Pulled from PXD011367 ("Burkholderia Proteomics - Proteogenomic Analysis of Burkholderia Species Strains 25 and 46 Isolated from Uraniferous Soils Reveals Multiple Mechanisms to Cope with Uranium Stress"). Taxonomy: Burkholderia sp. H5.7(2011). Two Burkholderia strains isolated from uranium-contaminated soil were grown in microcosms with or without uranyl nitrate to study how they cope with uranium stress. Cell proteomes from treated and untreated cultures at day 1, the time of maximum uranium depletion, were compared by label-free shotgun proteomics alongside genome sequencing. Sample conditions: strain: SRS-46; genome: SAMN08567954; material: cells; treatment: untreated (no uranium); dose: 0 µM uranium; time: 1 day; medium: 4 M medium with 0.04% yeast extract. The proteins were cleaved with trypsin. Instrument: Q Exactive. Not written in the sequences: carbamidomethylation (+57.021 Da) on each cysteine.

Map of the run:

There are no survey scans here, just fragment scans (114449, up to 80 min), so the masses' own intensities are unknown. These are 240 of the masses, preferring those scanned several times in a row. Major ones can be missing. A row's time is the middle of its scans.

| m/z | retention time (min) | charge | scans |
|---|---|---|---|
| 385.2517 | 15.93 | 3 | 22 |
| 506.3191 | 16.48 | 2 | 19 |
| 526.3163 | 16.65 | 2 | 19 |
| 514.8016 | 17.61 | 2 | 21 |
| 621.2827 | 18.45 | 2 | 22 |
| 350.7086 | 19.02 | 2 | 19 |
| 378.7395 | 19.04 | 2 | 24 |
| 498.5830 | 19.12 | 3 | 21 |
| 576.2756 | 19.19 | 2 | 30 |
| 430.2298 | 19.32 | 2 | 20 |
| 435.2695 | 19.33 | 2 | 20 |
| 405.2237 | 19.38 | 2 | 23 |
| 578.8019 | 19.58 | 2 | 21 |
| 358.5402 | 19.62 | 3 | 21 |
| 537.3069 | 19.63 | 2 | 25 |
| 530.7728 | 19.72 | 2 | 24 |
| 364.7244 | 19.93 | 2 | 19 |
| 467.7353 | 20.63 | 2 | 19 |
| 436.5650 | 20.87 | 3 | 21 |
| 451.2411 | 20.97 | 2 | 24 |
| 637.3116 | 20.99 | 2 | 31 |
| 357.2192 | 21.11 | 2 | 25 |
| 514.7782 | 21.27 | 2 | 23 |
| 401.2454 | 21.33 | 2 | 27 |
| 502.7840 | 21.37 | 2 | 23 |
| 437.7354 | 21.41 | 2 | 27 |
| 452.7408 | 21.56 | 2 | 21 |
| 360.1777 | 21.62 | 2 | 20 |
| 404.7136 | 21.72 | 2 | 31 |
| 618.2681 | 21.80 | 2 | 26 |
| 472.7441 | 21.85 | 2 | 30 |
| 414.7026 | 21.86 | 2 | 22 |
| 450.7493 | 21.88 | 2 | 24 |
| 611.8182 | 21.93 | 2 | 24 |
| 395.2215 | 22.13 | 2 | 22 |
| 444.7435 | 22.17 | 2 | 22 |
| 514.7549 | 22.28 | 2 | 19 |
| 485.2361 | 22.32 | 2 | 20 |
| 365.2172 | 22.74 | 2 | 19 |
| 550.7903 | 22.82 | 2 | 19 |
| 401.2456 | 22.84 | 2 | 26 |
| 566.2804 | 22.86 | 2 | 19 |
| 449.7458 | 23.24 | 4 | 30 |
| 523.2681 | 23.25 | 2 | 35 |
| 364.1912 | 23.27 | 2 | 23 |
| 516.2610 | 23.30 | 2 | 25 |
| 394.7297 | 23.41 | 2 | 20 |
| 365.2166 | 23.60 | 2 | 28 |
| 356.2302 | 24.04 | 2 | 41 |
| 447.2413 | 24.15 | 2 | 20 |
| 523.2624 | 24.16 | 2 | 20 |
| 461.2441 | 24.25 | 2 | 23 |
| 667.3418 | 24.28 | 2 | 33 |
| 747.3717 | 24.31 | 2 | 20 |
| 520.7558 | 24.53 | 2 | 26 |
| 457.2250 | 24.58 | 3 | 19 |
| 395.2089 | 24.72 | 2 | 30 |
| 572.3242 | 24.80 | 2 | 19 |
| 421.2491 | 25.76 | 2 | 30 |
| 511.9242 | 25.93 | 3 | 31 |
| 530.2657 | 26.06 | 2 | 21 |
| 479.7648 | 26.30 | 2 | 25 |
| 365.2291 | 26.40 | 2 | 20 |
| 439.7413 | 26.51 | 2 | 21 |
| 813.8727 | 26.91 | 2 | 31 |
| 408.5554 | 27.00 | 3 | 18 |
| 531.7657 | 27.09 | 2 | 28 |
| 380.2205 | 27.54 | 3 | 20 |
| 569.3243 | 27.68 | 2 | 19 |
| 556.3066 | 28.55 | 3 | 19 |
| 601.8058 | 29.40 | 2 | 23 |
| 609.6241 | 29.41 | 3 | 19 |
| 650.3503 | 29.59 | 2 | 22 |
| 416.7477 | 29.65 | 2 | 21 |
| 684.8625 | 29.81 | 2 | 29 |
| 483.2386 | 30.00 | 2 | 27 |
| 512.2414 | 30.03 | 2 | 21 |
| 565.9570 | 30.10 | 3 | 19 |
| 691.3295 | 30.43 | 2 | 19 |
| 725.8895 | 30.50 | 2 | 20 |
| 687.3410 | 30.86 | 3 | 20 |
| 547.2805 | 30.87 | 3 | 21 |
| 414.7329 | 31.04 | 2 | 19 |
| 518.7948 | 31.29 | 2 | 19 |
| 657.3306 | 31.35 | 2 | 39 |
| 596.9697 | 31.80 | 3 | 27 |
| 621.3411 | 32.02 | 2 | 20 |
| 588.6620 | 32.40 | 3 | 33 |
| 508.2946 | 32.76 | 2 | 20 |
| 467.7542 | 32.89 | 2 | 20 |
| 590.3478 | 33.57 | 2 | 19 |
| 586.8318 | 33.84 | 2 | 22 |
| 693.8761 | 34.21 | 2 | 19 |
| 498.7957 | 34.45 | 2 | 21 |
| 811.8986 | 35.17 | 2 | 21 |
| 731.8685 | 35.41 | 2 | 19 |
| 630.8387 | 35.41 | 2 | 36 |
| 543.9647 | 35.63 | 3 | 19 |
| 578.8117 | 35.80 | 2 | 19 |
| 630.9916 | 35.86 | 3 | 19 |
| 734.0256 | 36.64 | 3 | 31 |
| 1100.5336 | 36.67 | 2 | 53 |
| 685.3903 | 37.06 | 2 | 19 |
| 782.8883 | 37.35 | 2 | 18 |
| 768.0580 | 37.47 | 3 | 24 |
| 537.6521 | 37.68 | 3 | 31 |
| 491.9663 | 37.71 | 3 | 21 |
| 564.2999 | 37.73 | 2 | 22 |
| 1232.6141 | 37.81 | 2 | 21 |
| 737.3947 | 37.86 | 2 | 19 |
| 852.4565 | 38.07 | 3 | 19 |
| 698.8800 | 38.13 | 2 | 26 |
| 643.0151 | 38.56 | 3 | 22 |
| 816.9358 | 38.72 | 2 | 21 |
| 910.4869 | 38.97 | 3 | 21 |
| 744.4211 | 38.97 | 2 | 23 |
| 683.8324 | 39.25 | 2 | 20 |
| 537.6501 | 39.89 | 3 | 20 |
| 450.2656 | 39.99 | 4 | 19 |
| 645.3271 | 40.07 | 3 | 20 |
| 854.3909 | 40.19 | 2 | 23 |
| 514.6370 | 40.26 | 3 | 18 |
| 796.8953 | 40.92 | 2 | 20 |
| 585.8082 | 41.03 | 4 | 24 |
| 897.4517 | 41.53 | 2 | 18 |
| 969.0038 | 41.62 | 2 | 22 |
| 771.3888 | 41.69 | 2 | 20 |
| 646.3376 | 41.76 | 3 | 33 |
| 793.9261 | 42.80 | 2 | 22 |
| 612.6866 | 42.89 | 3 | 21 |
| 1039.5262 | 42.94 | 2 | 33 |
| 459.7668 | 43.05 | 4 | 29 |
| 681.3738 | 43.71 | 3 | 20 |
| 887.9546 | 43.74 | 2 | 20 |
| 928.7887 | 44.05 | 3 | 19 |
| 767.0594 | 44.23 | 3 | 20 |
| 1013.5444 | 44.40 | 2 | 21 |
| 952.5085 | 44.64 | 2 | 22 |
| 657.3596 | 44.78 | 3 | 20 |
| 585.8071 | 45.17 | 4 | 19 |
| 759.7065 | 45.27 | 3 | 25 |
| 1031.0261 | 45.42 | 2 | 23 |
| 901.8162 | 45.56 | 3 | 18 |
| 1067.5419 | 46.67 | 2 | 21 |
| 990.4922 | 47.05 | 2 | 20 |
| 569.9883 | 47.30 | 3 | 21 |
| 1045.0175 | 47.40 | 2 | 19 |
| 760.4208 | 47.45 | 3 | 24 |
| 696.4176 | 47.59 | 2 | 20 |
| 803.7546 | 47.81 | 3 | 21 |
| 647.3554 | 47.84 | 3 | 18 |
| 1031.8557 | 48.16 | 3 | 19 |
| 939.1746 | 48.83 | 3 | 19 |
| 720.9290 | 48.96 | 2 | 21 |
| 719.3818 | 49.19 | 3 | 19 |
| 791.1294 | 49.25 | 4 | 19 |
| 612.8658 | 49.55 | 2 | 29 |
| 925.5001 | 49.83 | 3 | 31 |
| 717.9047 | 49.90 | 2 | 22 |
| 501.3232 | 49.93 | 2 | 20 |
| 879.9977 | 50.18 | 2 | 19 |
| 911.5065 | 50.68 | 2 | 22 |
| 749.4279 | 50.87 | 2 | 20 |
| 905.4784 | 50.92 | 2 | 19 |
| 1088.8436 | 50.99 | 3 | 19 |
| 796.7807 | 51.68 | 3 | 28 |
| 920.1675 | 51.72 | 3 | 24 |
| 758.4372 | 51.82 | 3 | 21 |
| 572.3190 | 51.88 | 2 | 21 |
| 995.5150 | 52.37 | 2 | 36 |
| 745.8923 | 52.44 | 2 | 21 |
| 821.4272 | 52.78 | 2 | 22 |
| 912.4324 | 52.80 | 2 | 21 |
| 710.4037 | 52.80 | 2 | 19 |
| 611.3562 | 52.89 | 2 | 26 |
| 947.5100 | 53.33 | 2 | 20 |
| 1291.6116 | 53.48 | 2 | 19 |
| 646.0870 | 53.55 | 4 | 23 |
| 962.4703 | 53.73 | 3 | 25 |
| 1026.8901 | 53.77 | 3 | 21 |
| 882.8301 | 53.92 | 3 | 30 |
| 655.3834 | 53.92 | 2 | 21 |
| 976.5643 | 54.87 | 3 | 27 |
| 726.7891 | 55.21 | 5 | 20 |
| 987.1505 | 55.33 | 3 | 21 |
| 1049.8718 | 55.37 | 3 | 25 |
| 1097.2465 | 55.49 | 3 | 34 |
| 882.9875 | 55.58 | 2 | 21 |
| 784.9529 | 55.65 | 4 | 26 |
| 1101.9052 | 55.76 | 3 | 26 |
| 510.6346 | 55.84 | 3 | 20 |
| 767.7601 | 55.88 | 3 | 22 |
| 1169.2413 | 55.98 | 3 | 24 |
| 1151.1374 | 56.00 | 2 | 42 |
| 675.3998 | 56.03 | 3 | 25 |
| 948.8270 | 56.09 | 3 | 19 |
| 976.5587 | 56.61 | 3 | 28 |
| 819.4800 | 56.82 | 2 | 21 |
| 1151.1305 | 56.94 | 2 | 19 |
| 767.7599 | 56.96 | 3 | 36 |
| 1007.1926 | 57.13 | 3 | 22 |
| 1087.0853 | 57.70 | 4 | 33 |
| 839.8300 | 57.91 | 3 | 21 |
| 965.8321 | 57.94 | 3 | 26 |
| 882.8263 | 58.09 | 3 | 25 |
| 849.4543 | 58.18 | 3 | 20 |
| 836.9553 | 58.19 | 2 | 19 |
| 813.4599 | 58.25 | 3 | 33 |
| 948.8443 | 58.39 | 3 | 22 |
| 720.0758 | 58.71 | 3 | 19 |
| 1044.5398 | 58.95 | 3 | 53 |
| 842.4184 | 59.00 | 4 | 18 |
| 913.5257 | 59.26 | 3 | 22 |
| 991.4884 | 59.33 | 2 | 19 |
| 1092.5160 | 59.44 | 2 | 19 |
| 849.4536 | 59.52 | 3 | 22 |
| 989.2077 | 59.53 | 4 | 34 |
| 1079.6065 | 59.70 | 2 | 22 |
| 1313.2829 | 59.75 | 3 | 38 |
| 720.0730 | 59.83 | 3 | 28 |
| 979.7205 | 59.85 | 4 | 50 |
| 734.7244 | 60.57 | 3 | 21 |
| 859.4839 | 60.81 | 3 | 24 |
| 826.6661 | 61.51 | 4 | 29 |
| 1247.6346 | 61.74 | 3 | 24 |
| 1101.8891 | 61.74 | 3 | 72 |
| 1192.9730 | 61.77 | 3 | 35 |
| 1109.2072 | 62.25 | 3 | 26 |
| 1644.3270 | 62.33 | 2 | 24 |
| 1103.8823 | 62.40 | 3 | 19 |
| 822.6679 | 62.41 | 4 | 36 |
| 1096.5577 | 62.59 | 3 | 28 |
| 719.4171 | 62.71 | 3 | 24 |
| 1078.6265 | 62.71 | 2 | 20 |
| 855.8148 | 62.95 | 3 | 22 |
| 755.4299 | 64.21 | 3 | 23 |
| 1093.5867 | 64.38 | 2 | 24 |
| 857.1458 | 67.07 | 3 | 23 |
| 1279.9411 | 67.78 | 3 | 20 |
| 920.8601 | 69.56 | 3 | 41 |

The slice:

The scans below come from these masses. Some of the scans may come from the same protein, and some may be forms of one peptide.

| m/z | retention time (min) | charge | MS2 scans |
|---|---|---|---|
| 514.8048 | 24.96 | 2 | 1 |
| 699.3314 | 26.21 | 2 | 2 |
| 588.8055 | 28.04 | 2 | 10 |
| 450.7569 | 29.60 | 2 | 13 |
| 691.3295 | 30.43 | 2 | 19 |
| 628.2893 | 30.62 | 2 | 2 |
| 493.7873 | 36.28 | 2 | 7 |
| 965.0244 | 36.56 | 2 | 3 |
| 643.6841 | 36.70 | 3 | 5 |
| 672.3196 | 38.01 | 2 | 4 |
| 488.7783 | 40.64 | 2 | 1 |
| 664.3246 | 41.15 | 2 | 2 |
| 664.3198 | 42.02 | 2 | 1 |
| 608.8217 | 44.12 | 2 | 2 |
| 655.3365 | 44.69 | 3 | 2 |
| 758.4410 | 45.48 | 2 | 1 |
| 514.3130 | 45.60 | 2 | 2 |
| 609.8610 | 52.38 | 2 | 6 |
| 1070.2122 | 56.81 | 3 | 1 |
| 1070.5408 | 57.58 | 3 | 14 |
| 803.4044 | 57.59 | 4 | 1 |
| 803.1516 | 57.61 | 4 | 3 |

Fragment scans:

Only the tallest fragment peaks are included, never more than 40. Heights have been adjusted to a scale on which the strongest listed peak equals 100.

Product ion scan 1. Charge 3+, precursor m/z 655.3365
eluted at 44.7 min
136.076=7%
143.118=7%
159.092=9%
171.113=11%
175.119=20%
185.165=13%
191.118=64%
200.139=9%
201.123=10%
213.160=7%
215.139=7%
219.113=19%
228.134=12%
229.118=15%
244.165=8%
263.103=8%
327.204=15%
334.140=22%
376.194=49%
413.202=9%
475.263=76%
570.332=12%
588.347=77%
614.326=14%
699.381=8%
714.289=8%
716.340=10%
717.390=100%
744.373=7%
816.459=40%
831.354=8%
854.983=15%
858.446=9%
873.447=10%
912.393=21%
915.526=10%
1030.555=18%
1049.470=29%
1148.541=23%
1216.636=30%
Ions assigned: 175.119 y(1), 376.194 y(3), 475.263 y(4), 588.347 y(5), 717.390 y(6), 816.459 y(7), 915.526 y(8), 1030.555 y(9), 1216.636 y(10), 873.447 y(15)^2+, 219.113 b(2), 334.140 b(3), 1049.470 b(9), 1148.541 b(10), 570.332 y(5)-H2O, 699.381 y(6)-H2O, 191.118 a(2), 185.165 internal IV-CO, 201.123 internal VE-CO, 213.160 internal IV, 229.118 internal VE, 263.103 internal FD, 159.092 imm. W
Peptide candidates:
1) AFDANTKWDVVEIVSNR - confident, 99%
Protein: Uncharacterized protein (WT26_13315, A0A1B4PSI0, Burkholderia cepacia)

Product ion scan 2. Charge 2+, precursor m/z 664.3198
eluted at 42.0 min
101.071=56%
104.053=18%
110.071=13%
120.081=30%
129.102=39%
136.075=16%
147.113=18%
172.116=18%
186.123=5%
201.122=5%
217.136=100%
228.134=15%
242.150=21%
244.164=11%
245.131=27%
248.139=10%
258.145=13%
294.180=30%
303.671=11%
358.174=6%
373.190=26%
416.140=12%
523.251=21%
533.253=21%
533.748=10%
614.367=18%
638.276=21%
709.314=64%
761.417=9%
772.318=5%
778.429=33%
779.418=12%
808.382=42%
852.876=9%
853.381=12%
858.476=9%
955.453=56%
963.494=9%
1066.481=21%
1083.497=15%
Ions assigned: 147.113 y(1), 294.180 y(2), 523.251 y(4), 638.276 y(5), 709.314 y(6), 808.382 y(7), 955.453 y(8), 245.131 b(2), 373.190 b(3), 129.102 y(1)-H2O, 1066.481 y(9)-NH3, 533.253 y(9)-H2O^2+, 533.748 y(9)-NH3^2+, 217.136 a(2), 242.150 internal LQ, 416.140 internal ADND, 101.071 imm. Q, 104.053 imm. M, 120.081 imm. F
Peptide candidates:
1) MLQFVADNDFK - confident, 99%
Protein: Uncharacterized protein (WT26_13315, A0A1B4PSI0, Burkholderia cepacia)

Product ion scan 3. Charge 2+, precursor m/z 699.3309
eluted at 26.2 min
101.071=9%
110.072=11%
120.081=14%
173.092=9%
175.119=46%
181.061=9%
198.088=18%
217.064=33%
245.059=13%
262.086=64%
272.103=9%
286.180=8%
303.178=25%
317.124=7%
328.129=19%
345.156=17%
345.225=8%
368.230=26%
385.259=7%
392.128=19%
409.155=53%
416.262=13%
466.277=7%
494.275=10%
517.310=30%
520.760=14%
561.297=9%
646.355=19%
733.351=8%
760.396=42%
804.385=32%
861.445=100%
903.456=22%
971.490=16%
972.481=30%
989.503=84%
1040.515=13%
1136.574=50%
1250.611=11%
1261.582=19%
Ions assigned: 175.119 y(1), 303.178 y(2), 416.262 y(3), 517.310 y(4), 646.355 y(5), 760.396 y(6), 861.445 y(7), 989.503 y(8), 1136.574 y(9), 1250.611 y(10), 262.086 b(2), 409.155 b(3), 971.490 y(8)-H2O, 972.481 y(8)-NH3, 198.088 b(2)-CH4SO, 245.059 b(2)-NH3, 345.156 b(3)-CH4SO, 392.128 b(3)-NH3, 101.071 imm. Q, 120.081 imm. F
Peptide candidates:
1) M(ox)NFQTNETIQR - confident, 99%
Protein: Uncharacterized protein (WT26_13315, A0A1B4PSI0, Burkholderia cepacia)

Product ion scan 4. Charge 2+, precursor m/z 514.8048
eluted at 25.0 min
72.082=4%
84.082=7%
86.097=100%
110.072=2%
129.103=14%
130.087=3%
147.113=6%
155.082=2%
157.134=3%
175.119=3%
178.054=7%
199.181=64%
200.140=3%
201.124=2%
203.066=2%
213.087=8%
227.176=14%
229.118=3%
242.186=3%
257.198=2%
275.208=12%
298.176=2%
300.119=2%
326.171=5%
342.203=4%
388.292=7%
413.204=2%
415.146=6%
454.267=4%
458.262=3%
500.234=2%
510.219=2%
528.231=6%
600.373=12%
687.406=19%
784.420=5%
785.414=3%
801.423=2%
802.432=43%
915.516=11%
Ions assigned: 147.113 y(1), 275.208 y(2), 388.292 y(3), 600.373 y(5), 687.406 y(6), 802.432 y(7), 915.516 y(8), 458.262 y(8)^2+, 227.176 b(2), 342.203 b(3), 129.103 y(1)-H2O, 130.087 y(1)-NH3, 257.198 y(2)-H2O, 784.420 y(7)-H2O, 199.181 a(2), 201.124 internal LD-CO, 203.066 internal DS, 213.087 internal PD, 229.118 internal LD, 242.186 internal IK, 300.119 internal DSP, 326.171 internal PDI, 413.204 internal LDSP, 415.146 internal DSPD, 454.267 internal PDIK, 84.082 imm. K-NH3, 86.097 imm. L/I
Peptide candidates:
1) LLDSPDIKK - confident, 99%
Protein: Uncharacterized protein (WT26_13315, A0A1B4PSI0, Burkholderia cepacia)

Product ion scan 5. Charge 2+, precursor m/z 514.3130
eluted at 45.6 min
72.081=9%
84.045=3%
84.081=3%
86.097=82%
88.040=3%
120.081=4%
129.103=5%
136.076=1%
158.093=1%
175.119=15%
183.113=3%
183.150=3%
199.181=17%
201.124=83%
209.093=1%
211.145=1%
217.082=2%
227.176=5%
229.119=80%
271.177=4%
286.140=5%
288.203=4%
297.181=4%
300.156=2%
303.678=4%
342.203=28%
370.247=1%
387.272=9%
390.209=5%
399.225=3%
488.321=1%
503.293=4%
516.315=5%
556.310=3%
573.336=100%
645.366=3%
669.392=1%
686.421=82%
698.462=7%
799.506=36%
Ions assigned: 175.119 y(1), 288.203 y(2), 387.272 y(3), 516.315 y(4), 573.336 y(5), 686.421 y(6), 799.506 y(7), 229.119 b(2), 342.203 b(3), 158.093 y(1)-NH3, 271.177 y(2)-NH3, 370.247 y(3)-NH3, 556.310 y(5)-NH3, 669.392 y(6)-NH3, 88.040 a(1), 201.124 a(2), 199.181 internal LL-CO, 227.176 internal LL, 286.140 internal GEV, 300.156 internal IGE, 399.225 internal IGEV, 72.081 imm. V, 84.045 imm. E-H2O, 86.097 imm. L/I
Peptide candidates:
1) DLLIGEVIR - confident, 99%
Protein: Uncharacterized protein (WT26_13315, A0A1B4PSI0, Burkholderia cepacia)

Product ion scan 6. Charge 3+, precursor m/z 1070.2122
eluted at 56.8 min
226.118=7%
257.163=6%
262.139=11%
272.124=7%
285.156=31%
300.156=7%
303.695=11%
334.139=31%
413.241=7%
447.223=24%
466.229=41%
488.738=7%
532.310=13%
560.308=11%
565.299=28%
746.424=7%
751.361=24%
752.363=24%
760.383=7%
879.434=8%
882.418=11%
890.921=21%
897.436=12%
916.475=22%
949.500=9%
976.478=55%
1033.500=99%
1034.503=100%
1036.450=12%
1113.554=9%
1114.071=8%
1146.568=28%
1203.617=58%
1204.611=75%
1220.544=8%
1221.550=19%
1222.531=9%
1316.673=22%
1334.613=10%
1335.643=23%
Ions assigned: 262.139 y(2), 466.229 y(4), 565.299 y(5), 751.361 y(7), 879.434 y(8), 976.478 y(9), 488.738 y(9)^2+, 1033.500 y(10), 1146.568 y(11), 1203.617 y(12), 1316.673 y(13), 334.139 b(3), 447.223 b(4), 560.308 b(5), 532.310 a(5), 226.118 internal PQ, 300.156 internal GEL, 413.241 internal GELL, 1034.503 y(10) iso1, 1204.611 y(12) iso1
Peptide candidates:
1) FGELLGKPNGGGDAGFFDLLGLGPQGEVGFDK - probable, 90%
Protein: Uncharacterized protein (WT26_13315, A0A1B4PSI0, Burkholderia cepacia)

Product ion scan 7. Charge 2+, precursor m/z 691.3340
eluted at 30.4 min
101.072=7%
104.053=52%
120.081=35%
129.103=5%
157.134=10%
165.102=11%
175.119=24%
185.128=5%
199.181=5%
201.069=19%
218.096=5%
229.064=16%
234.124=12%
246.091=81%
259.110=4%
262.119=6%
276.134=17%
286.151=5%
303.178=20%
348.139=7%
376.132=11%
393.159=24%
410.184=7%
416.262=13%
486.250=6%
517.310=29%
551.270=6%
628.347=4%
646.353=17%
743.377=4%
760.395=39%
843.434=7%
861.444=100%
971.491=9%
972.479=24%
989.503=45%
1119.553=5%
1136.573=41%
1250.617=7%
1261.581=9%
Compared with scan 3, the neutral mass is about 15.99 Da lighter. Shared peaks include scan 3's y(3), y(4), y(5), y(6), y(7), y(8), y(9) and y(10). Shifted by that mass: scan 3's b(2) to 246.091, b(3) to 393.159.
Ions assigned: 175.119 y(1), 303.178 y(2), 416.262 y(3), 517.310 y(4), 646.353 y(5), 760.395 y(6), 861.444 y(7), 989.503 y(8), 1136.573 y(9), 1250.617 y(10), 246.091 b(2), 393.159 b(3), 286.151 y(2)-NH3, 628.347 y(5)-H2O, 743.377 y(6)-NH3, 843.434 y(7)-H2O, 971.491 y(8)-H2O, 972.479 y(8)-NH3, 486.250 y(8)-H2O^2+, 1119.553 y(9)-NH3, 229.064 b(2)-NH3, 376.132 b(3)-NH3, 218.096 a(2), 234.124 internal NF-CO, 262.119 internal NF, 276.134 internal FQ, 101.072 imm. Q, 104.053 imm. M, 120.081 imm. F
Peptide candidates:
1) MNFQTNETIQR - confident, 99%
Protein: Uncharacterized protein (WT26_13315, A0A1B4PSI0, Burkholderia cepacia)

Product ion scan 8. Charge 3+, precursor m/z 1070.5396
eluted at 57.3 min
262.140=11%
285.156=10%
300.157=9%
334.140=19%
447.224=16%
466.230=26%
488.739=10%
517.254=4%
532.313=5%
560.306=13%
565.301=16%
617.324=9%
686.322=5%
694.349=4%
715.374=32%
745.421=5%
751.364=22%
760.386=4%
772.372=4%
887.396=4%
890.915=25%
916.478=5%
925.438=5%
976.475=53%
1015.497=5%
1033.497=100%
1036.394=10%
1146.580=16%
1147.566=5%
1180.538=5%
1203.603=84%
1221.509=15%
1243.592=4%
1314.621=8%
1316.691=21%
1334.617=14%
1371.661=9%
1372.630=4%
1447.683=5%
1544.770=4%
Compared with scan 6, this peptide measures about 0.98 Da heavier. Shared peaks include that scan's y(5), y(7), y(9), y(9)^2+, y(10), y(11), y(12) and y(13).
Ions assigned: 262.140 y(2), 466.230 y(4), 565.301 y(5), 694.349 y(6), 751.364 y(7), 976.475 y(9), 488.739 y(9)^2+, 1033.497 y(10), 517.254 y(10)^2+, 1146.580 y(11), 1203.603 y(12), 1316.691 y(13), 715.374 y(14)^2+, 1544.770 y(15), 334.140 b(3), 447.224 b(4), 560.306 b(5), 617.324 b(6), 745.421 b(7), 1243.592 b(13), 1314.621 b(14), 1371.661 b(15), 686.322 b(15)^2+, 890.915 b(18)^2+, 1015.497 y(10)-H2O, 532.313 a(5), 300.157 internal GEL
Peptide candidates:
1) FGELLGKPN(deam)GGGDAGFFDLLGLGPQGEVGFDK - probable, 85%
Protein: Uncharacterized protein (WT26_13315, A0A1B4PSI0, Burkholderia cepacia)

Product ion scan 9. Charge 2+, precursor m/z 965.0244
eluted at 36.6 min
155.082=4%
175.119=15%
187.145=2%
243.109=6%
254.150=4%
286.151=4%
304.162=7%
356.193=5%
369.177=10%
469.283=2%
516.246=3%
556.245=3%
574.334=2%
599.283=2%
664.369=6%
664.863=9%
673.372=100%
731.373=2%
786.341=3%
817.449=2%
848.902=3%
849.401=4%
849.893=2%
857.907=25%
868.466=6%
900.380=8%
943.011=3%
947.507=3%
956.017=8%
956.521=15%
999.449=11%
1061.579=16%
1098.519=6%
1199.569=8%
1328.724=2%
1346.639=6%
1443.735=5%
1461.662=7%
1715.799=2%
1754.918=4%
Ions assigned: 175.119 y(1), 574.334 y(5), 817.449 y(8), 1061.579 y(10), 673.372 y(12)^2+, 243.109 b(3), 356.193 b(4), 469.283 b(5), 868.466 b(8), 1754.918 b(17), 286.151 y(2)-NH3, 664.369 y(12)-H2O^2+, 664.863 y(12)-NH3^2+, 1443.735 y(13)-NH3, 947.507 b(9)-H2O, 956.017 precursor-H2O^2+, 956.521 precursor-H2O^2+ iso1
Peptide candidates:
1) GGQLIDQRPFGSVGTIQR - probable, 90%
Protein: Uncharacterized protein (WT26_13315, A0A1B4PSI0, Burkholderia cepacia)

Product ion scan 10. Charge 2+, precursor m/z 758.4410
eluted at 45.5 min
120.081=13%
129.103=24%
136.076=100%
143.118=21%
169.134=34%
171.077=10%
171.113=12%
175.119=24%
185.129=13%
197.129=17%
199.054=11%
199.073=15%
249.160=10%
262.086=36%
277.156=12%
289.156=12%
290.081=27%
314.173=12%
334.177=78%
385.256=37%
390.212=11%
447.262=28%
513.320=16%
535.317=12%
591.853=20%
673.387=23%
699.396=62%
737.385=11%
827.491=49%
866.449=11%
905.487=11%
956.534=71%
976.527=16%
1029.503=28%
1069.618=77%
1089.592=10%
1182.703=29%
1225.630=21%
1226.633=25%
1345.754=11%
Ions assigned: 175.119 y(1), 385.256 y(3), 513.320 y(4), 699.396 y(5), 827.491 y(6), 956.534 y(7), 1069.618 y(8), 535.317 y(8)^2+, 1182.703 y(9), 591.853 y(9)^2+, 1345.754 y(10), 673.387 y(10)^2+, 171.113 b(2), 334.177 b(3), 447.262 b(4), 143.118 a(2), 249.160 internal LY-CO, 277.156 internal LY, 136.076 imm. Y
Peptide candidates:
1) GLYLLEKWQPIR - confident, 99%
Protein: Uncharacterized protein (WT26_13315, A0A1B4PSI0, Burkholderia cepacia)

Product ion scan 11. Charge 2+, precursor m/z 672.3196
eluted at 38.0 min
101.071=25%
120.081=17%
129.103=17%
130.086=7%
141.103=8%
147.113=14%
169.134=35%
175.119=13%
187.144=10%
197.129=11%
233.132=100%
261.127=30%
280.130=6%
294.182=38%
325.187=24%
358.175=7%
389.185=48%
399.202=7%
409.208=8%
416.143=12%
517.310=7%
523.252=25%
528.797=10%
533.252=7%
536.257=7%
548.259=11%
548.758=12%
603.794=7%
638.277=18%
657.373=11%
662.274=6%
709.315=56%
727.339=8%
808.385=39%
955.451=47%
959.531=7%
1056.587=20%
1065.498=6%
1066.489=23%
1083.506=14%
Relative to scan 2, this peptide measures about 16.00 Da heavier. Shared peaks include scan 2's y(1), y(2), y(4), y(5), y(6), y(7) and y(8). Moved by the same mass: that scan's b(2) to 261.127, b(3) to 389.185.
Ions assigned: 147.113 y(1), 294.182 y(2), 409.208 y(3), 523.252 y(4), 638.277 y(5), 709.315 y(6), 808.385 y(7), 955.451 y(8), 1083.506 y(9), 261.127 b(2), 389.185 b(3), 536.257 b(4), 129.103 y(1)-H2O, 130.086 y(1)-NH3, 1065.498 y(9)-H2O, 1066.489 y(9)-NH3, 533.252 y(9)-H2O^2+, 197.129 b(2)-CH4SO, 325.187 b(3)-CH4SO, 233.132 a(2), 416.143 internal ADND, 101.071 imm. Q, 120.081 imm. F
Peptide candidates:
1) M(ox)LQFVADNDFK - confident, 99%
Protein: Uncharacterized protein (WT26_13315, A0A1B4PSI0, Burkholderia cepacia)

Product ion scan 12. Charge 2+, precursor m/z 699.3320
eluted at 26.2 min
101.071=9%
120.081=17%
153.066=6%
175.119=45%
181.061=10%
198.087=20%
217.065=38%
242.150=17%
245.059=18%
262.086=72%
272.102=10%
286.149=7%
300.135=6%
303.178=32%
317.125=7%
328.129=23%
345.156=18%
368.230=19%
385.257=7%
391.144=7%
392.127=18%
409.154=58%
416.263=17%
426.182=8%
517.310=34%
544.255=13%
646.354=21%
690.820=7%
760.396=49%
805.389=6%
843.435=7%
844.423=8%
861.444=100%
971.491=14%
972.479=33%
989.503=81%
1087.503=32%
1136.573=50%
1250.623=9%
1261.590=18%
Same precursor as scan 3 and at about the same time. The peaks in common include scan 3's y(3), y(4), y(5), y(6), y(7), y(8), y(9) and y(10).
Ions assigned: 175.119 y(1), 303.178 y(2), 416.263 y(3), 517.310 y(4), 646.354 y(5), 760.396 y(6), 861.444 y(7), 989.503 y(8), 1136.573 y(9), 1250.623 y(10), 262.086 b(2), 409.154 b(3), 286.149 y(2)-NH3, 843.435 y(7)-H2O, 844.423 y(7)-NH3, 971.491 y(8)-H2O, 972.479 y(8)-NH3, 198.087 b(2)-CH4SO, 245.059 b(2)-NH3, 345.156 b(3)-CH4SO, 391.144 b(3)-H2O, 392.127 b(3)-NH3, 690.820 precursor-NH3^2+, 242.150 internal IQ, 101.071 imm. Q, 120.081 imm. F
Peptide candidates:
1) M(ox)NFQTNETIQR - confident, 99%
Protein: Uncharacterized protein (WT26_13315, A0A1B4PSI0, Burkholderia cepacia)

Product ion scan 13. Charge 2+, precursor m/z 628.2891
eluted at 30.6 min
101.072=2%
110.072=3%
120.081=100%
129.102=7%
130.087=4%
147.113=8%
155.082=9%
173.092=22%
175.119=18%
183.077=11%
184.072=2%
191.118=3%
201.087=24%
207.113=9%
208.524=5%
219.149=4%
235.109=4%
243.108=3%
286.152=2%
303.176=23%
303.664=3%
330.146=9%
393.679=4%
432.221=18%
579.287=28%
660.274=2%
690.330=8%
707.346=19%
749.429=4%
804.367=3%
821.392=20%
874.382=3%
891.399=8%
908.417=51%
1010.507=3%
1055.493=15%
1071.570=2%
Ions assigned: 175.119 y(1), 303.176 y(2), 432.221 y(3), 579.287 y(4), 707.346 y(5), 821.392 y(6), 908.417 y(7), 1055.493 y(8), 201.087 b(2), 286.152 y(2)-NH3, 690.330 y(5)-NH3, 804.367 y(6)-NH3, 891.399 y(7)-NH3, 183.077 b(2)-H2O, 330.146 b(3)-H2O, 173.092 a(2), 207.113 internal FS-CO, 235.109 internal FS, 243.108 internal NQ, 101.072 imm. Q, 120.081 imm. F
Peptide candidates:
1) EAFSNQFEQR - confident, 99%
Protein: Uncharacterized protein (WT26_13315, A0A1B4PSI0, Burkholderia cepacia)

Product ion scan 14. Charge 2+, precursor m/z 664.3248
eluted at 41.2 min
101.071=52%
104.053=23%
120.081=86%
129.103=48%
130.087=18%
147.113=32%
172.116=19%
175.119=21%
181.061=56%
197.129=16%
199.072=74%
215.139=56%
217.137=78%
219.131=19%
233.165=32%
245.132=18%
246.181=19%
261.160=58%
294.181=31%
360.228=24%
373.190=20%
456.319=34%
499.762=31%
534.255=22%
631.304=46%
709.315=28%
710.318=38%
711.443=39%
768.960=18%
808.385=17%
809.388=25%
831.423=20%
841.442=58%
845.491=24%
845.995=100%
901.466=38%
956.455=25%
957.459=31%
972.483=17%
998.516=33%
Same precursor as scan 2. Shared peaks include that scan's b(2), b(3), y(1), y(2), y(6) and y(7).
Ions assigned: 147.113 y(1), 294.181 y(2), 709.315 y(6), 808.385 y(7), 245.132 b(2), 373.190 b(3), 129.103 y(1)-H2O, 130.087 y(1)-NH3, 217.137 a(2), 101.071 imm. Q, 104.053 imm. M, 120.081 imm. F
Peptide candidates:
1) MLQFVADNDFK - confident, 99%
Protein: Uncharacterized protein (WT26_13315, A0A1B4PSI0, Burkholderia cepacia)

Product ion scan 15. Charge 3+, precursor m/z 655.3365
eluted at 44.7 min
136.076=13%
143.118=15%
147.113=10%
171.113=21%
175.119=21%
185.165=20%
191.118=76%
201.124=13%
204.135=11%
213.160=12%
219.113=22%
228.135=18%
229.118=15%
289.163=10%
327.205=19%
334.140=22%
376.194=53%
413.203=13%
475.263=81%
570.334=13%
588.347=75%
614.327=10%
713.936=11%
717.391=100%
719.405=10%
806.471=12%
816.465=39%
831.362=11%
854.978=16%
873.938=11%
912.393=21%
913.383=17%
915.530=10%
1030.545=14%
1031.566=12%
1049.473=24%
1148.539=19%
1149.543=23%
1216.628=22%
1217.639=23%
The same precursor as scan 1 and at about the same time. Shared peaks include that scan's y(3), y(4), y(5), y(6), y(7), y(8), y(9) and y(10).
Ions assigned: 175.119 y(1), 289.163 y(2), 376.194 y(3), 475.263 y(4), 588.347 y(5), 717.391 y(6), 816.465 y(7), 915.530 y(8), 1030.545 y(9), 1216.628 y(10), 219.113 b(2), 334.140 b(3), 1049.473 b(9), 1148.539 b(10), 570.334 y(5)-H2O, 191.118 a(2), 185.165 internal IV-CO, 201.124 internal VE-CO, 213.160 internal IV, 229.118 internal VE, 1149.543 b(10) iso1, 1217.639 y(10) iso1
Peptide candidates:
1) AFDANTKWDVVEIVSNR - confident, 99%
Protein: Uncharacterized protein (WT26_13315, A0A1B4PSI0, Burkholderia cepacia)

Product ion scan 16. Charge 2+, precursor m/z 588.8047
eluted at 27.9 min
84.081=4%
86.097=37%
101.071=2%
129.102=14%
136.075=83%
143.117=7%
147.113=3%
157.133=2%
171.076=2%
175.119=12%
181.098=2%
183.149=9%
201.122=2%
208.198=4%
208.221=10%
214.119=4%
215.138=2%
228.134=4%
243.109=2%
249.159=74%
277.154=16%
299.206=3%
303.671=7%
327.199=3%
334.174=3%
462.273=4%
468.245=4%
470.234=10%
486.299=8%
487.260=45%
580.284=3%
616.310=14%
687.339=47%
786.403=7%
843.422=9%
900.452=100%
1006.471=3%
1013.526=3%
Ions assigned: 175.119 y(1), 487.260 y(4), 616.310 y(5), 687.339 y(6), 786.403 y(7), 843.422 y(8), 900.452 y(9), 1013.526 y(10), 277.154 b(2), 334.174 b(3), 470.234 y(4)-NH3, 249.159 a(2), 580.284 precursor-NH3^2+, 214.119 internal GGV, 228.134 internal LGG, 327.199 internal LGGV, 86.097 imm. L/I, 101.071 imm. Q, 136.075 imm. Y
Peptide candidates:
1) YLGGVAEPSQR - confident, 99%
Protein: Uncharacterized protein (WT26_13315, A0A1B4PSI0, Burkholderia cepacia)

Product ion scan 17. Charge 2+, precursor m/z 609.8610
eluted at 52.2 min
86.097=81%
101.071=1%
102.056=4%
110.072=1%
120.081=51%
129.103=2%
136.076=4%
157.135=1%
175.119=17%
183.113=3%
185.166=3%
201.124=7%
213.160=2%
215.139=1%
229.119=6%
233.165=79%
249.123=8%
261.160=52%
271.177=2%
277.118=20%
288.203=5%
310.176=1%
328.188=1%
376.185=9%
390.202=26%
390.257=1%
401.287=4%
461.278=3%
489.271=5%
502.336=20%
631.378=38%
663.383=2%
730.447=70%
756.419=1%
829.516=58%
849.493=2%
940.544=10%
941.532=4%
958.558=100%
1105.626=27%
Ions assigned: 175.119 y(1), 288.203 y(2), 401.287 y(3), 502.336 y(4), 631.378 y(5), 730.447 y(6), 829.516 y(7), 958.558 y(8), 1105.626 y(9), 261.160 b(2), 390.202 b(3), 489.271 b(4), 271.177 y(2)-NH3, 940.544 y(8)-H2O, 941.532 y(8)-NH3, 233.165 a(2), 461.278 a(4), 201.124 internal EV-CO, 215.139 internal TL, 229.119 internal EV, 249.123 internal FE-CO, 277.118 internal FE, 310.176 internal EVV-H2O, 328.188 internal EVV, 376.185 internal FEV, 86.097 imm. L/I, 102.056 imm. E, 120.081 imm. F
Peptide candidates:
1) IFEVVETLLR - confident, 99%
Protein: Uncharacterized protein (WT26_13315, A0A1B4PSI0, Burkholderia cepacia)

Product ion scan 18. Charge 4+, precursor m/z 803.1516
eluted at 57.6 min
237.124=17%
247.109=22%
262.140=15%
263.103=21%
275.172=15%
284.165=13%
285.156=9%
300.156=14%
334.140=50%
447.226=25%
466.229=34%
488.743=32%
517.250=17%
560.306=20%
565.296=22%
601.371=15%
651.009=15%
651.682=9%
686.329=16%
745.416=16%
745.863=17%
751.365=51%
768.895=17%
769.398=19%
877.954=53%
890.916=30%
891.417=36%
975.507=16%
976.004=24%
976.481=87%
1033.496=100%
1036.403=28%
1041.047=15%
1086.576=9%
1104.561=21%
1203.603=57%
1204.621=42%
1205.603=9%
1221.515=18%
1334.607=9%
The same neutral mass as scan 8, in a different charge state and at about the same time. Shared peaks include scan 8's y(4), y(5), y(7), y(9), y(9)^2+, y(10), y(10)^2+ and y(12).
Ions assigned: 262.140 y(2), 466.229 y(4), 565.296 y(5), 751.365 y(7), 976.481 y(9), 488.743 y(9)^2+, 1033.496 y(10), 517.250 y(10)^2+, 1203.603 y(12), 334.140 b(3), 447.226 b(4), 560.306 b(5), 745.416 b(7), 686.329 b(15)^2+, 890.916 b(18)^2+, 263.103 internal FD, 300.156 internal GEL, 891.417 b(18)^2+ iso1
Peptide candidates:
1) FGELLGKPN(deam)GGGDAGFFDLLGLGPQGEVGFDK - likely, 75%
Protein: Uncharacterized protein (WT26_13315, A0A1B4PSI0, Burkholderia cepacia), if the peptide is right

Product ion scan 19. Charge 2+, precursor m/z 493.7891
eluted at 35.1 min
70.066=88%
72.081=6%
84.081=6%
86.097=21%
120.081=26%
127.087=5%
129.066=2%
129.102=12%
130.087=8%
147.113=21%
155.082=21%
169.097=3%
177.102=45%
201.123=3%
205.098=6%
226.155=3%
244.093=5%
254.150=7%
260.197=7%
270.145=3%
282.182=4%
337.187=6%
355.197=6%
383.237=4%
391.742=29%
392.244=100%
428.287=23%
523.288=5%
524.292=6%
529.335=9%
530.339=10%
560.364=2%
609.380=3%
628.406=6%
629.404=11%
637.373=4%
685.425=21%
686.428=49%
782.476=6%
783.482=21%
Ions assigned: 147.113 y(1), 260.197 y(2), 428.287 y(4), 529.335 y(5), 628.406 y(6), 685.425 y(7), 782.476 y(8), 391.742 y(8)^2+, 205.098 b(2), 129.102 y(1)-H2O, 130.087 y(1)-NH3, 177.102 a(2), 127.087 internal PG-CO, 155.082 internal PG, 169.097 internal PA, 201.123 internal VT, 254.150 internal PGV, 270.145 internal TPA, 282.182 internal PAL, 355.197 internal PGVT, 523.288 internal PGVTPA, 70.066 imm. P, 72.081 imm. V, 84.081 imm. K-NH3, 86.097 imm. L/I, 120.081 imm. F
Peptide candidates:
1) GFPGVTPALK - confident, 99%
Protein: Uncharacterized protein (WT26_13315, A0A1B4PSI0, Burkholderia cepacia)

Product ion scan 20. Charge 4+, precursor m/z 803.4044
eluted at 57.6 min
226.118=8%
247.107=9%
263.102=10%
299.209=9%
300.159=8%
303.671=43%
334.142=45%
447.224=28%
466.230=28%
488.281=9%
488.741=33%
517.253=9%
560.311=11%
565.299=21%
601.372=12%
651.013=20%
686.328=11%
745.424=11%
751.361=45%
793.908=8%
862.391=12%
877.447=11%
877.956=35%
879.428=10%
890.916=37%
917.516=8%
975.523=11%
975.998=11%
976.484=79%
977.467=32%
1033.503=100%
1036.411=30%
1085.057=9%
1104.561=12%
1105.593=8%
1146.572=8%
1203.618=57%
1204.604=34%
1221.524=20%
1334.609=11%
Ions assigned: 466.230 y(4), 565.299 y(5), 751.361 y(7), 879.428 y(8), 976.484 y(9), 488.741 y(9)^2+, 1033.503 y(10), 517.253 y(10)^2+, 1146.572 y(11), 1203.618 y(12), 334.142 b(3), 447.224 b(4), 560.311 b(5), 745.424 b(7), 686.328 b(15)^2+, 890.916 b(18)^2+, 862.391 y(8)-NH3, 226.118 internal PQ, 263.102 internal FD, 299.209 internal LGK
Peptide candidates:
1) FGELLGKPN(deam)GGGDAGFFDLLGLGPQGEVGFDK at M+1 - probable, 90%
Protein: Uncharacterized protein (WT26_13315, A0A1B4PSI0, Burkholderia cepacia)

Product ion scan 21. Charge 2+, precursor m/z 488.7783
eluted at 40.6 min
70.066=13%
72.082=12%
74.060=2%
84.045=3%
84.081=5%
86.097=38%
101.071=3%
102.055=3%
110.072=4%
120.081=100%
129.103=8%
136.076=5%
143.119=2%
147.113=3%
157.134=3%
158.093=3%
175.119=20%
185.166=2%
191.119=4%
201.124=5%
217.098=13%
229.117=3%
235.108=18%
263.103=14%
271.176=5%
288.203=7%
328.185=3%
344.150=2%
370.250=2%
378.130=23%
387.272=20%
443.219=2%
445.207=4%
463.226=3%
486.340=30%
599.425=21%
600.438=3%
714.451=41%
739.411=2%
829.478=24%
Ions assigned: 175.119 y(1), 288.203 y(2), 387.272 y(3), 486.340 y(4), 599.425 y(5), 714.451 y(6), 829.478 y(7), 263.103 b(2), 378.130 b(3), 158.093 y(1)-NH3, 271.176 y(2)-NH3, 370.250 y(3)-NH3, 235.108 a(2), 201.124 internal DL-CO, 229.117 internal DL, 328.185 internal DLV, 72.082 imm. V, 86.097 imm. L/I, 120.081 imm. F
Peptide candidates:
1) FDDLVVLR - confident, 99%
Protein: N-acetylmuramoyl-L-alanine amidase (NCTC10661_01052, A0AAE8NAK2, Burkholderia cepacia)

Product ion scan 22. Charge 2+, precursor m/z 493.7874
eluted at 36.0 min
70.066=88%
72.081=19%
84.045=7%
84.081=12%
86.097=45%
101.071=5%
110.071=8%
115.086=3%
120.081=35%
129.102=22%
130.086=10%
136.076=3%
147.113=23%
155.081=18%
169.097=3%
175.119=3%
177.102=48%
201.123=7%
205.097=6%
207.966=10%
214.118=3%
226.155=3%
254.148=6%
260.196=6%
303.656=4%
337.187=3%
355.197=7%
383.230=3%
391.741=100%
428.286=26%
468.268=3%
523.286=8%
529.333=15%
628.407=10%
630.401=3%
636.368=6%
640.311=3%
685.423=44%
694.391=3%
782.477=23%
The same precursor as scan 19. The peaks in common include scan 19's y(1), y(2), y(4), y(5), y(6), y(7), y(8) and y(8)^2+.
Ions assigned: 147.113 y(1), 260.196 y(2), 428.286 y(4), 529.333 y(5), 628.407 y(6), 685.423 y(7), 782.477 y(8), 391.741 y(8)^2+, 205.097 b(2), 129.102 y(1)-H2O, 130.086 y(1)-NH3, 383.230 y(8)-NH3^2+, 177.102 a(2), 155.081 internal PG, 169.097 internal PA, 201.123 internal VT, 254.148 internal PGV, 355.197 internal PGVT, 523.286 internal PGVTPA, 70.066 imm. P, 72.081 imm. V, 84.081 imm. K-NH3, 86.097 imm. L/I, 120.081 imm. F
Peptide candidates:
1) GFPGVTPALK - confident, 99%
Protein: Uncharacterized protein (WT26_13315, A0A1B4PSI0, Burkholderia cepacia)

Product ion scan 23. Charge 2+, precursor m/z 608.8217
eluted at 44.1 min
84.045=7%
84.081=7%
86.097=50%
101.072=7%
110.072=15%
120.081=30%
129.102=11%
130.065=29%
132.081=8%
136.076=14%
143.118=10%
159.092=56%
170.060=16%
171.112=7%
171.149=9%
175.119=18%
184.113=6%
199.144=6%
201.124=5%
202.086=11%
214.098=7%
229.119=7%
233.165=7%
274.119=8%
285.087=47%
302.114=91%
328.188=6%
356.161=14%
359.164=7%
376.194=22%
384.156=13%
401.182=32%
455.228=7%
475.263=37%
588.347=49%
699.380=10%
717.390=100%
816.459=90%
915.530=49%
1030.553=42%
Against scan 1, this peptide measures about 747.36 Da lighter. The peaks in common include scan 1's y(1), y(3), y(4), y(5), y(6), y(7), y(8) and y(9). Moved by the same mass: that scan's b(9) to 302.114 (b(2) here), b(10) to 401.182 (b(3) here).
Ions assigned: 175.119 y(1), 376.194 y(3), 475.263 y(4), 588.347 y(5), 717.390 y(6), 816.459 y(7), 915.530 y(8), 1030.553 y(9), 302.114 b(2), 401.182 b(3), 359.164 y(3)-NH3, 699.380 y(6)-H2O, 274.119 a(2), 171.149 internal VV-CO, 199.144 internal VV, 201.124 internal VE-CO, 229.119 internal VE, 328.188 internal VVE, 84.045 imm. E-H2O, 86.097 imm. L/I, 159.092 imm. W
Peptide candidates:
1) WDVVEIVSNR - confident, 99%
Protein: Uncharacterized protein (WT26_13315, A0A1B4PSI0, Burkholderia cepacia)

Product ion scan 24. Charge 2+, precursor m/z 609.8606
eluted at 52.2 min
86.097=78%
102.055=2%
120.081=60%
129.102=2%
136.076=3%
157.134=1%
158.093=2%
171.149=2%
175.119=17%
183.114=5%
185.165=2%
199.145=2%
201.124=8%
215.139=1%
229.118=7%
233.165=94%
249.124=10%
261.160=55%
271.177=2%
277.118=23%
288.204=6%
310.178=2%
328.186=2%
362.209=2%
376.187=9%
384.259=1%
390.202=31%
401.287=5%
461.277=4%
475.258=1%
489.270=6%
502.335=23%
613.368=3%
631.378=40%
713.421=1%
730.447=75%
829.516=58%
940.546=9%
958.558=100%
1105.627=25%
Same precursor as scan 17 and at about the same time. The peaks in common include scan 17's y(2), y(3), y(4), y(5), y(6), y(7), y(8) and y(9).
Ions assigned: 175.119 y(1), 288.204 y(2), 401.287 y(3), 502.335 y(4), 631.378 y(5), 730.447 y(6), 829.516 y(7), 958.558 y(8), 1105.627 y(9), 261.160 b(2), 390.202 b(3), 489.270 b(4), 158.093 y(1)-NH3, 271.177 y(2)-NH3, 384.259 y(3)-NH3, 613.368 y(5)-H2O, 713.421 y(6)-NH3, 940.546 y(8)-H2O, 233.165 a(2), 362.209 a(3), 461.277 a(4), 171.149 internal VV-CO, 199.145 internal VV, 201.124 internal EV-CO, 215.139 internal TL, 229.118 internal EV, 249.124 internal FE-CO, 277.118 internal FE, 310.178 internal EVV-H2O, 328.186 internal EVV, 376.187 internal FEV, 475.258 internal FEVV, 86.097 imm. L/I, 102.055 imm. E, 120.081 imm. F
Peptide candidates:
1) IFEVVETLLR - confident, 99%
Protein: Uncharacterized protein (WT26_13315, A0A1B4PSI0, Burkholderia cepacia)

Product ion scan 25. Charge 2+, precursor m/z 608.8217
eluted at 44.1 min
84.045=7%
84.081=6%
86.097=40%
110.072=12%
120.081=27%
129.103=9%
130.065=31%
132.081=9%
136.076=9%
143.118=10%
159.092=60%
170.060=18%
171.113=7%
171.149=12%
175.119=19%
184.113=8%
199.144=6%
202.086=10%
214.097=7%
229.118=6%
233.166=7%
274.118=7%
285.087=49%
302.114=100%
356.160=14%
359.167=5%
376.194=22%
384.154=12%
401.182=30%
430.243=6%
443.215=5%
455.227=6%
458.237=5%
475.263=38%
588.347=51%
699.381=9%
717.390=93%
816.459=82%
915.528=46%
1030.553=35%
Same precursor as scan 23 and at about the same time. Recurring here: scan 23's y(1), y(3), y(4), y(5), y(6), y(7), y(8) and y(9).
Ions assigned: 175.119 y(1), 376.194 y(3), 475.263 y(4), 588.347 y(5), 717.390 y(6), 816.459 y(7), 915.528 y(8), 1030.553 y(9), 302.114 b(2), 401.182 b(3), 359.167 y(3)-NH3, 458.237 y(4)-NH3, 699.381 y(6)-H2O, 274.118 a(2), 171.149 internal VV-CO, 199.144 internal VV, 229.118 internal VE, 443.215 internal DVVE, 84.045 imm. E-H2O, 86.097 imm. L/I, 159.092 imm. W
Peptide candidates:
1) WDVVEIVSNR - confident, 99%
Protein: Uncharacterized protein (WT26_13315, A0A1B4PSI0, Burkholderia cepacia)

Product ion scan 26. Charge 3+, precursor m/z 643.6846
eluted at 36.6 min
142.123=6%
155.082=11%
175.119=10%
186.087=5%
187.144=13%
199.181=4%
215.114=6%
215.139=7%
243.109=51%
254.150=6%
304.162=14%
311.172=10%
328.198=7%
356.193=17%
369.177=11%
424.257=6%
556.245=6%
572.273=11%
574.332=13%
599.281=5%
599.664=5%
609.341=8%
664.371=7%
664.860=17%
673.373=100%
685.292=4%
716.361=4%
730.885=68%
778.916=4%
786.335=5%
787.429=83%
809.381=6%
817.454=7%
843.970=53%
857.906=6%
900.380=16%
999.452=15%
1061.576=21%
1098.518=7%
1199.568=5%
Same neutral mass as scan 9, at another charge and at about the same time. The peaks in common include scan 9's b(3), b(4), y(1), y(5), y(8), y(10) and y(12)^2+.
Ions assigned: 175.119 y(1), 574.332 y(5), 817.454 y(8), 1061.576 y(10), 609.341 y(11)^2+, 673.373 y(12)^2+, 730.885 y(13)^2+, 787.429 y(14)^2+, 843.970 y(15)^2+, 243.109 b(3), 356.193 b(4), 328.198 y(6)-H2O^2+, 664.371 y(12)-H2O^2+, 664.860 y(12)-NH3^2+, 778.916 y(14)-NH3^2+, 215.114 a(3), 186.087 internal GQ
Peptide candidates:
1) GGQLIDQRPFGSVGTIQR - confident, 99%
Protein: Uncharacterized protein (WT26_13315, A0A1B4PSI0, Burkholderia cepacia)
Further peaks fit a co-eluting peptide: LTPGVDFTVVNTEHDER/3 at m/z 643.65, with 215.139 b(2), 304.162 y(2), 556.245 y(4), 685.292 y(5), 786.335 y(6), 900.380 y(7), 999.452 y(8), 1098.518 y(9), 1199.568 y(10)

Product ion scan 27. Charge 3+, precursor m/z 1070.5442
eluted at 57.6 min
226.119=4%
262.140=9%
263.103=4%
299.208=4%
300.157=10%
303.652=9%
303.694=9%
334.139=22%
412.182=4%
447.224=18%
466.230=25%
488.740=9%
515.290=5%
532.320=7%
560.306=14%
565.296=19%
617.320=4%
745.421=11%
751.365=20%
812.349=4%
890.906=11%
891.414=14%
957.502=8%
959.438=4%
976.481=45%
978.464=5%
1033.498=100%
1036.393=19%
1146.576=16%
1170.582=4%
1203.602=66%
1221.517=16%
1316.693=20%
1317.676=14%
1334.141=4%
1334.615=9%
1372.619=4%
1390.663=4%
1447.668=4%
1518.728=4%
The same precursor as scan 8 and at about the same time. Shared peaks include that scan's y(5), y(7), y(9), y(9)^2+, y(10), y(11), y(12) and y(13).
Ions assigned: 262.140 y(2), 466.230 y(4), 565.296 y(5), 751.365 y(7), 976.481 y(9), 488.740 y(9)^2+, 1033.498 y(10), 1146.576 y(11), 1203.602 y(12), 1316.693 y(13), 334.139 b(3), 447.224 b(4), 560.306 b(5), 617.320 b(6), 745.421 b(7), 957.502 b(9), 1518.728 b(16), 890.906 b(18)^2+, 959.438 y(9)-NH3, 226.119 internal PQ, 263.103 internal FD, 299.208 internal LGK, 300.157 internal GEL, 412.182 internal PQGE, 891.414 b(18)^2+ iso1
Peptide candidates:
1) FGELLGKPN(deam)GGGDAGFFDLLGLGPQGEVGFDK - probable, 95%
Protein: Uncharacterized protein (WT26_13315, A0A1B4PSI0, Burkholderia cepacia)

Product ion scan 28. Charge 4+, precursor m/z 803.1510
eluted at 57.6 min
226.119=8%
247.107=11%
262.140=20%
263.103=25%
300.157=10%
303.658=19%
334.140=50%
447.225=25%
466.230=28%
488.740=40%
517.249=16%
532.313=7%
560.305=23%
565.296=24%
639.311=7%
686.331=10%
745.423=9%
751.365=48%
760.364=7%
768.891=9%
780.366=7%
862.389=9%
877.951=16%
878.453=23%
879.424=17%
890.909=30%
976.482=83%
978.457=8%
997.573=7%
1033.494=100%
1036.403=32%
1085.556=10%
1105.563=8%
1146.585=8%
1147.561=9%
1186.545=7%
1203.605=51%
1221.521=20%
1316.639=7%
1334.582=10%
Same neutral mass as scan 8, at another charge and at about the same time. Shared peaks include that scan's y(5), y(7), y(9), y(9)^2+, y(10), y(10)^2+, y(11) and y(12).
Ions assigned: 262.140 y(2), 466.230 y(4), 565.296 y(5), 751.365 y(7), 879.424 y(8), 976.482 y(9), 488.740 y(9)^2+, 1033.494 y(10), 517.249 y(10)^2+, 1146.585 y(11), 1203.605 y(12), 334.140 b(3), 447.225 b(4), 560.305 b(5), 745.423 b(7), 686.331 b(15)^2+, 890.909 b(18)^2+, 862.389 y(8)-NH3, 1316.639 y(27)-H2O^2+, 532.313 a(5), 226.119 internal PQ, 263.103 internal FD, 300.157 internal GEL
Peptide candidates:
1) FGELLGKPN(deam)GGGDAGFFDLLGLGPQGEVGFDK - probable, 90%
Protein: Uncharacterized protein (WT26_13315, A0A1B4PSI0, Burkholderia cepacia)

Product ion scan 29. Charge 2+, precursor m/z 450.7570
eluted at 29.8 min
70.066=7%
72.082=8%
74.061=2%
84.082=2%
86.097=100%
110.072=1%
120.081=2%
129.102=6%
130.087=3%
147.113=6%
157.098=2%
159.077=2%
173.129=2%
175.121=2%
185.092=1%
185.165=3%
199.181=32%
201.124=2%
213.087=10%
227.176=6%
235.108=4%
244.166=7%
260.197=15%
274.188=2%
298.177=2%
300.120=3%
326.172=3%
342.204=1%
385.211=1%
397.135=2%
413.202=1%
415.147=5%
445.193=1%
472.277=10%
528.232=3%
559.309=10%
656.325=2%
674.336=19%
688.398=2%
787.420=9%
Against scan 4, this peptide measures about 128.10 Da lighter. Shared peaks include scan 4's b(2), b(3) and y(1). Moved by the same mass: scan 4's y(3) to 260.197 (y(2) here), y(5) to 472.277 (y(4) here), y(6) to 559.309 (y(5) here), y(7) to 674.336 (y(6) here), y(8) to 787.420 (y(7) here).
Ions assigned: 147.113 y(1), 260.197 y(2), 472.277 y(4), 559.309 y(5), 674.336 y(6), 787.420 y(7), 227.176 b(2), 342.204 b(3), 129.102 y(1)-H2O, 130.087 y(1)-NH3, 656.325 y(6)-H2O, 385.211 y(7)-H2O^2+, 199.181 a(2), 157.098 internal SP-CO, 185.092 internal SP, 213.087 internal PD, 300.120 internal DSP, 326.172 internal PDI, 413.202 internal LDSP, 415.147 internal DSPD, 70.066 imm. P, 84.082 imm. K-NH3, 86.097 imm. L/I
Peptide candidates:
1) LLDSPDIK - confident, 99%
Protein: Uncharacterized protein (WT26_13315, A0A1B4PSI0, Burkholderia cepacia)

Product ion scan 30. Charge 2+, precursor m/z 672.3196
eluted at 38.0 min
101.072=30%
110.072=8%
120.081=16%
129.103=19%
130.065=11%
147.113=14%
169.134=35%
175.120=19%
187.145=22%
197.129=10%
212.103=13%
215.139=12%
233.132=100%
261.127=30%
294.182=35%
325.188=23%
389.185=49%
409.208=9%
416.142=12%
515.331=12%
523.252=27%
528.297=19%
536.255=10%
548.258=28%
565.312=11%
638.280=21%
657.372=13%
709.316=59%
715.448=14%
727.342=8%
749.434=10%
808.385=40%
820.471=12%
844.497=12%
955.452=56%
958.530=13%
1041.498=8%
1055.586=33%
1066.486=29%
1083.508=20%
Same precursor as scan 11 and at about the same time. The peaks in common include scan 11's y(2), y(3), y(4), y(5), y(6), y(7), y(8) and y(9).
Ions assigned: 147.113 y(1), 294.182 y(2), 409.208 y(3), 523.252 y(4), 638.280 y(5), 709.316 y(6), 808.385 y(7), 955.452 y(8), 1083.508 y(9), 261.127 b(2), 389.185 b(3), 536.255 b(4), 129.103 y(1)-H2O, 1066.486 y(9)-NH3, 197.129 b(2)-CH4SO, 325.188 b(3)-CH4SO, 233.132 a(2), 416.142 internal ADND, 101.072 imm. Q, 120.081 imm. F
Peptide candidates:
1) M(ox)LQFVADNDFK - confident, 99%
Protein: Uncharacterized protein (WT26_13315, A0A1B4PSI0, Burkholderia cepacia)

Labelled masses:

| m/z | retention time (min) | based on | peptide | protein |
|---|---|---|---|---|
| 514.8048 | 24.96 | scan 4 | LLDSPDIKK | Uncharacterized protein (A0A1B4PSI0) |
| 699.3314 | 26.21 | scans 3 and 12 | M(ox)NFQTNETIQR | Uncharacterized protein (A0A1B4PSI0) |
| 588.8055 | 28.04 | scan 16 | YLGGVAEPSQR | Uncharacterized protein (A0A1B4PSI0) |
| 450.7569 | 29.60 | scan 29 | LLDSPDIK | Uncharacterized protein (A0A1B4PSI0) |
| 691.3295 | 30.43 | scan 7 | MNFQTNETIQR | Uncharacterized protein (A0A1B4PSI0) |
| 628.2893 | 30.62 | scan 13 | EAFSNQFEQR | Uncharacterized protein (A0A1B4PSI0) |
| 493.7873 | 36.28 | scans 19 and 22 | GFPGVTPALK | Uncharacterized protein (A0A1B4PSI0) |
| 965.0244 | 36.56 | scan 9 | GGQLIDQRPFGSVGTIQR | Uncharacterized protein (A0A1B4PSI0) |
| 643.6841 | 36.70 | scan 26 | GGQLIDQRPFGSVGTIQR | Uncharacterized protein (A0A1B4PSI0) |
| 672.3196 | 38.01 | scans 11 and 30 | M(ox)LQFVADNDFK | Uncharacterized protein (A0A1B4PSI0) |
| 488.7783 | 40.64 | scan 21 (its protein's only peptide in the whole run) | FDDLVVLR | N-acetylmuramoyl-L-alanine amidase (A0AAE8NAK2) (rests on one peptide) |
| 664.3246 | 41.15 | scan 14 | MLQFVADNDFK | Uncharacterized protein (A0A1B4PSI0) |
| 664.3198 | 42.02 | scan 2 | MLQFVADNDFK | Uncharacterized protein (A0A1B4PSI0) |
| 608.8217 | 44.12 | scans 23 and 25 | WDVVEIVSNR | Uncharacterized protein (A0A1B4PSI0) |
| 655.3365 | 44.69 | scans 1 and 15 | AFDANTKWDVVEIVSNR | Uncharacterized protein (A0A1B4PSI0) |
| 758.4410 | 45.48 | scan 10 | GLYLLEKWQPIR | Uncharacterized protein (A0A1B4PSI0) |
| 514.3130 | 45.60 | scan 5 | DLLIGEVIR | Uncharacterized protein (A0A1B4PSI0) |
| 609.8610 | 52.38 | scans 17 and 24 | IFEVVETLLR | Uncharacterized protein (A0A1B4PSI0) |
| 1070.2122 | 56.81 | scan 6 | FGELLGKPNGGGDAGFFDLLGLGPQGEVGFDK | Uncharacterized protein (A0A1B4PSI0) |
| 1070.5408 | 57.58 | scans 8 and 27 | FGELLGKPN(deam)GGGDAGFFDLLGLGPQGEVGFDK | Uncharacterized protein (A0A1B4PSI0) |
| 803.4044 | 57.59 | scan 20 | FGELLGKPN(deam)GGGDAGFFDLLGLGPQGEVGFDK at M+1 | Uncharacterized protein (A0A1B4PSI0) |
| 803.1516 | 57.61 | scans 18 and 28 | FGELLGKPN(deam)GGGDAGFFDLLGLGPQGEVGFDK | Uncharacterized protein (A0A1B4PSI0) |

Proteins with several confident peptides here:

- Scans 1, 2, 3, 4, 5, 6, 7, 8, 9, 10, 11, 12, 13, 14, 15, 16, 17, 19, 20, 22, 23, 24, 25, 26, 27, 28, 29 and 30: 14 peptides of Uncharacterized protein (WT26_13315, A0A1B4PSI0, Burkholderia cepacia). These scans cover residues 1-11, 30-71, 107-116, 133-144, 192-218, 252-288, 298-308 and 342-351 of its 362 residues. Scan 18 may belong here too.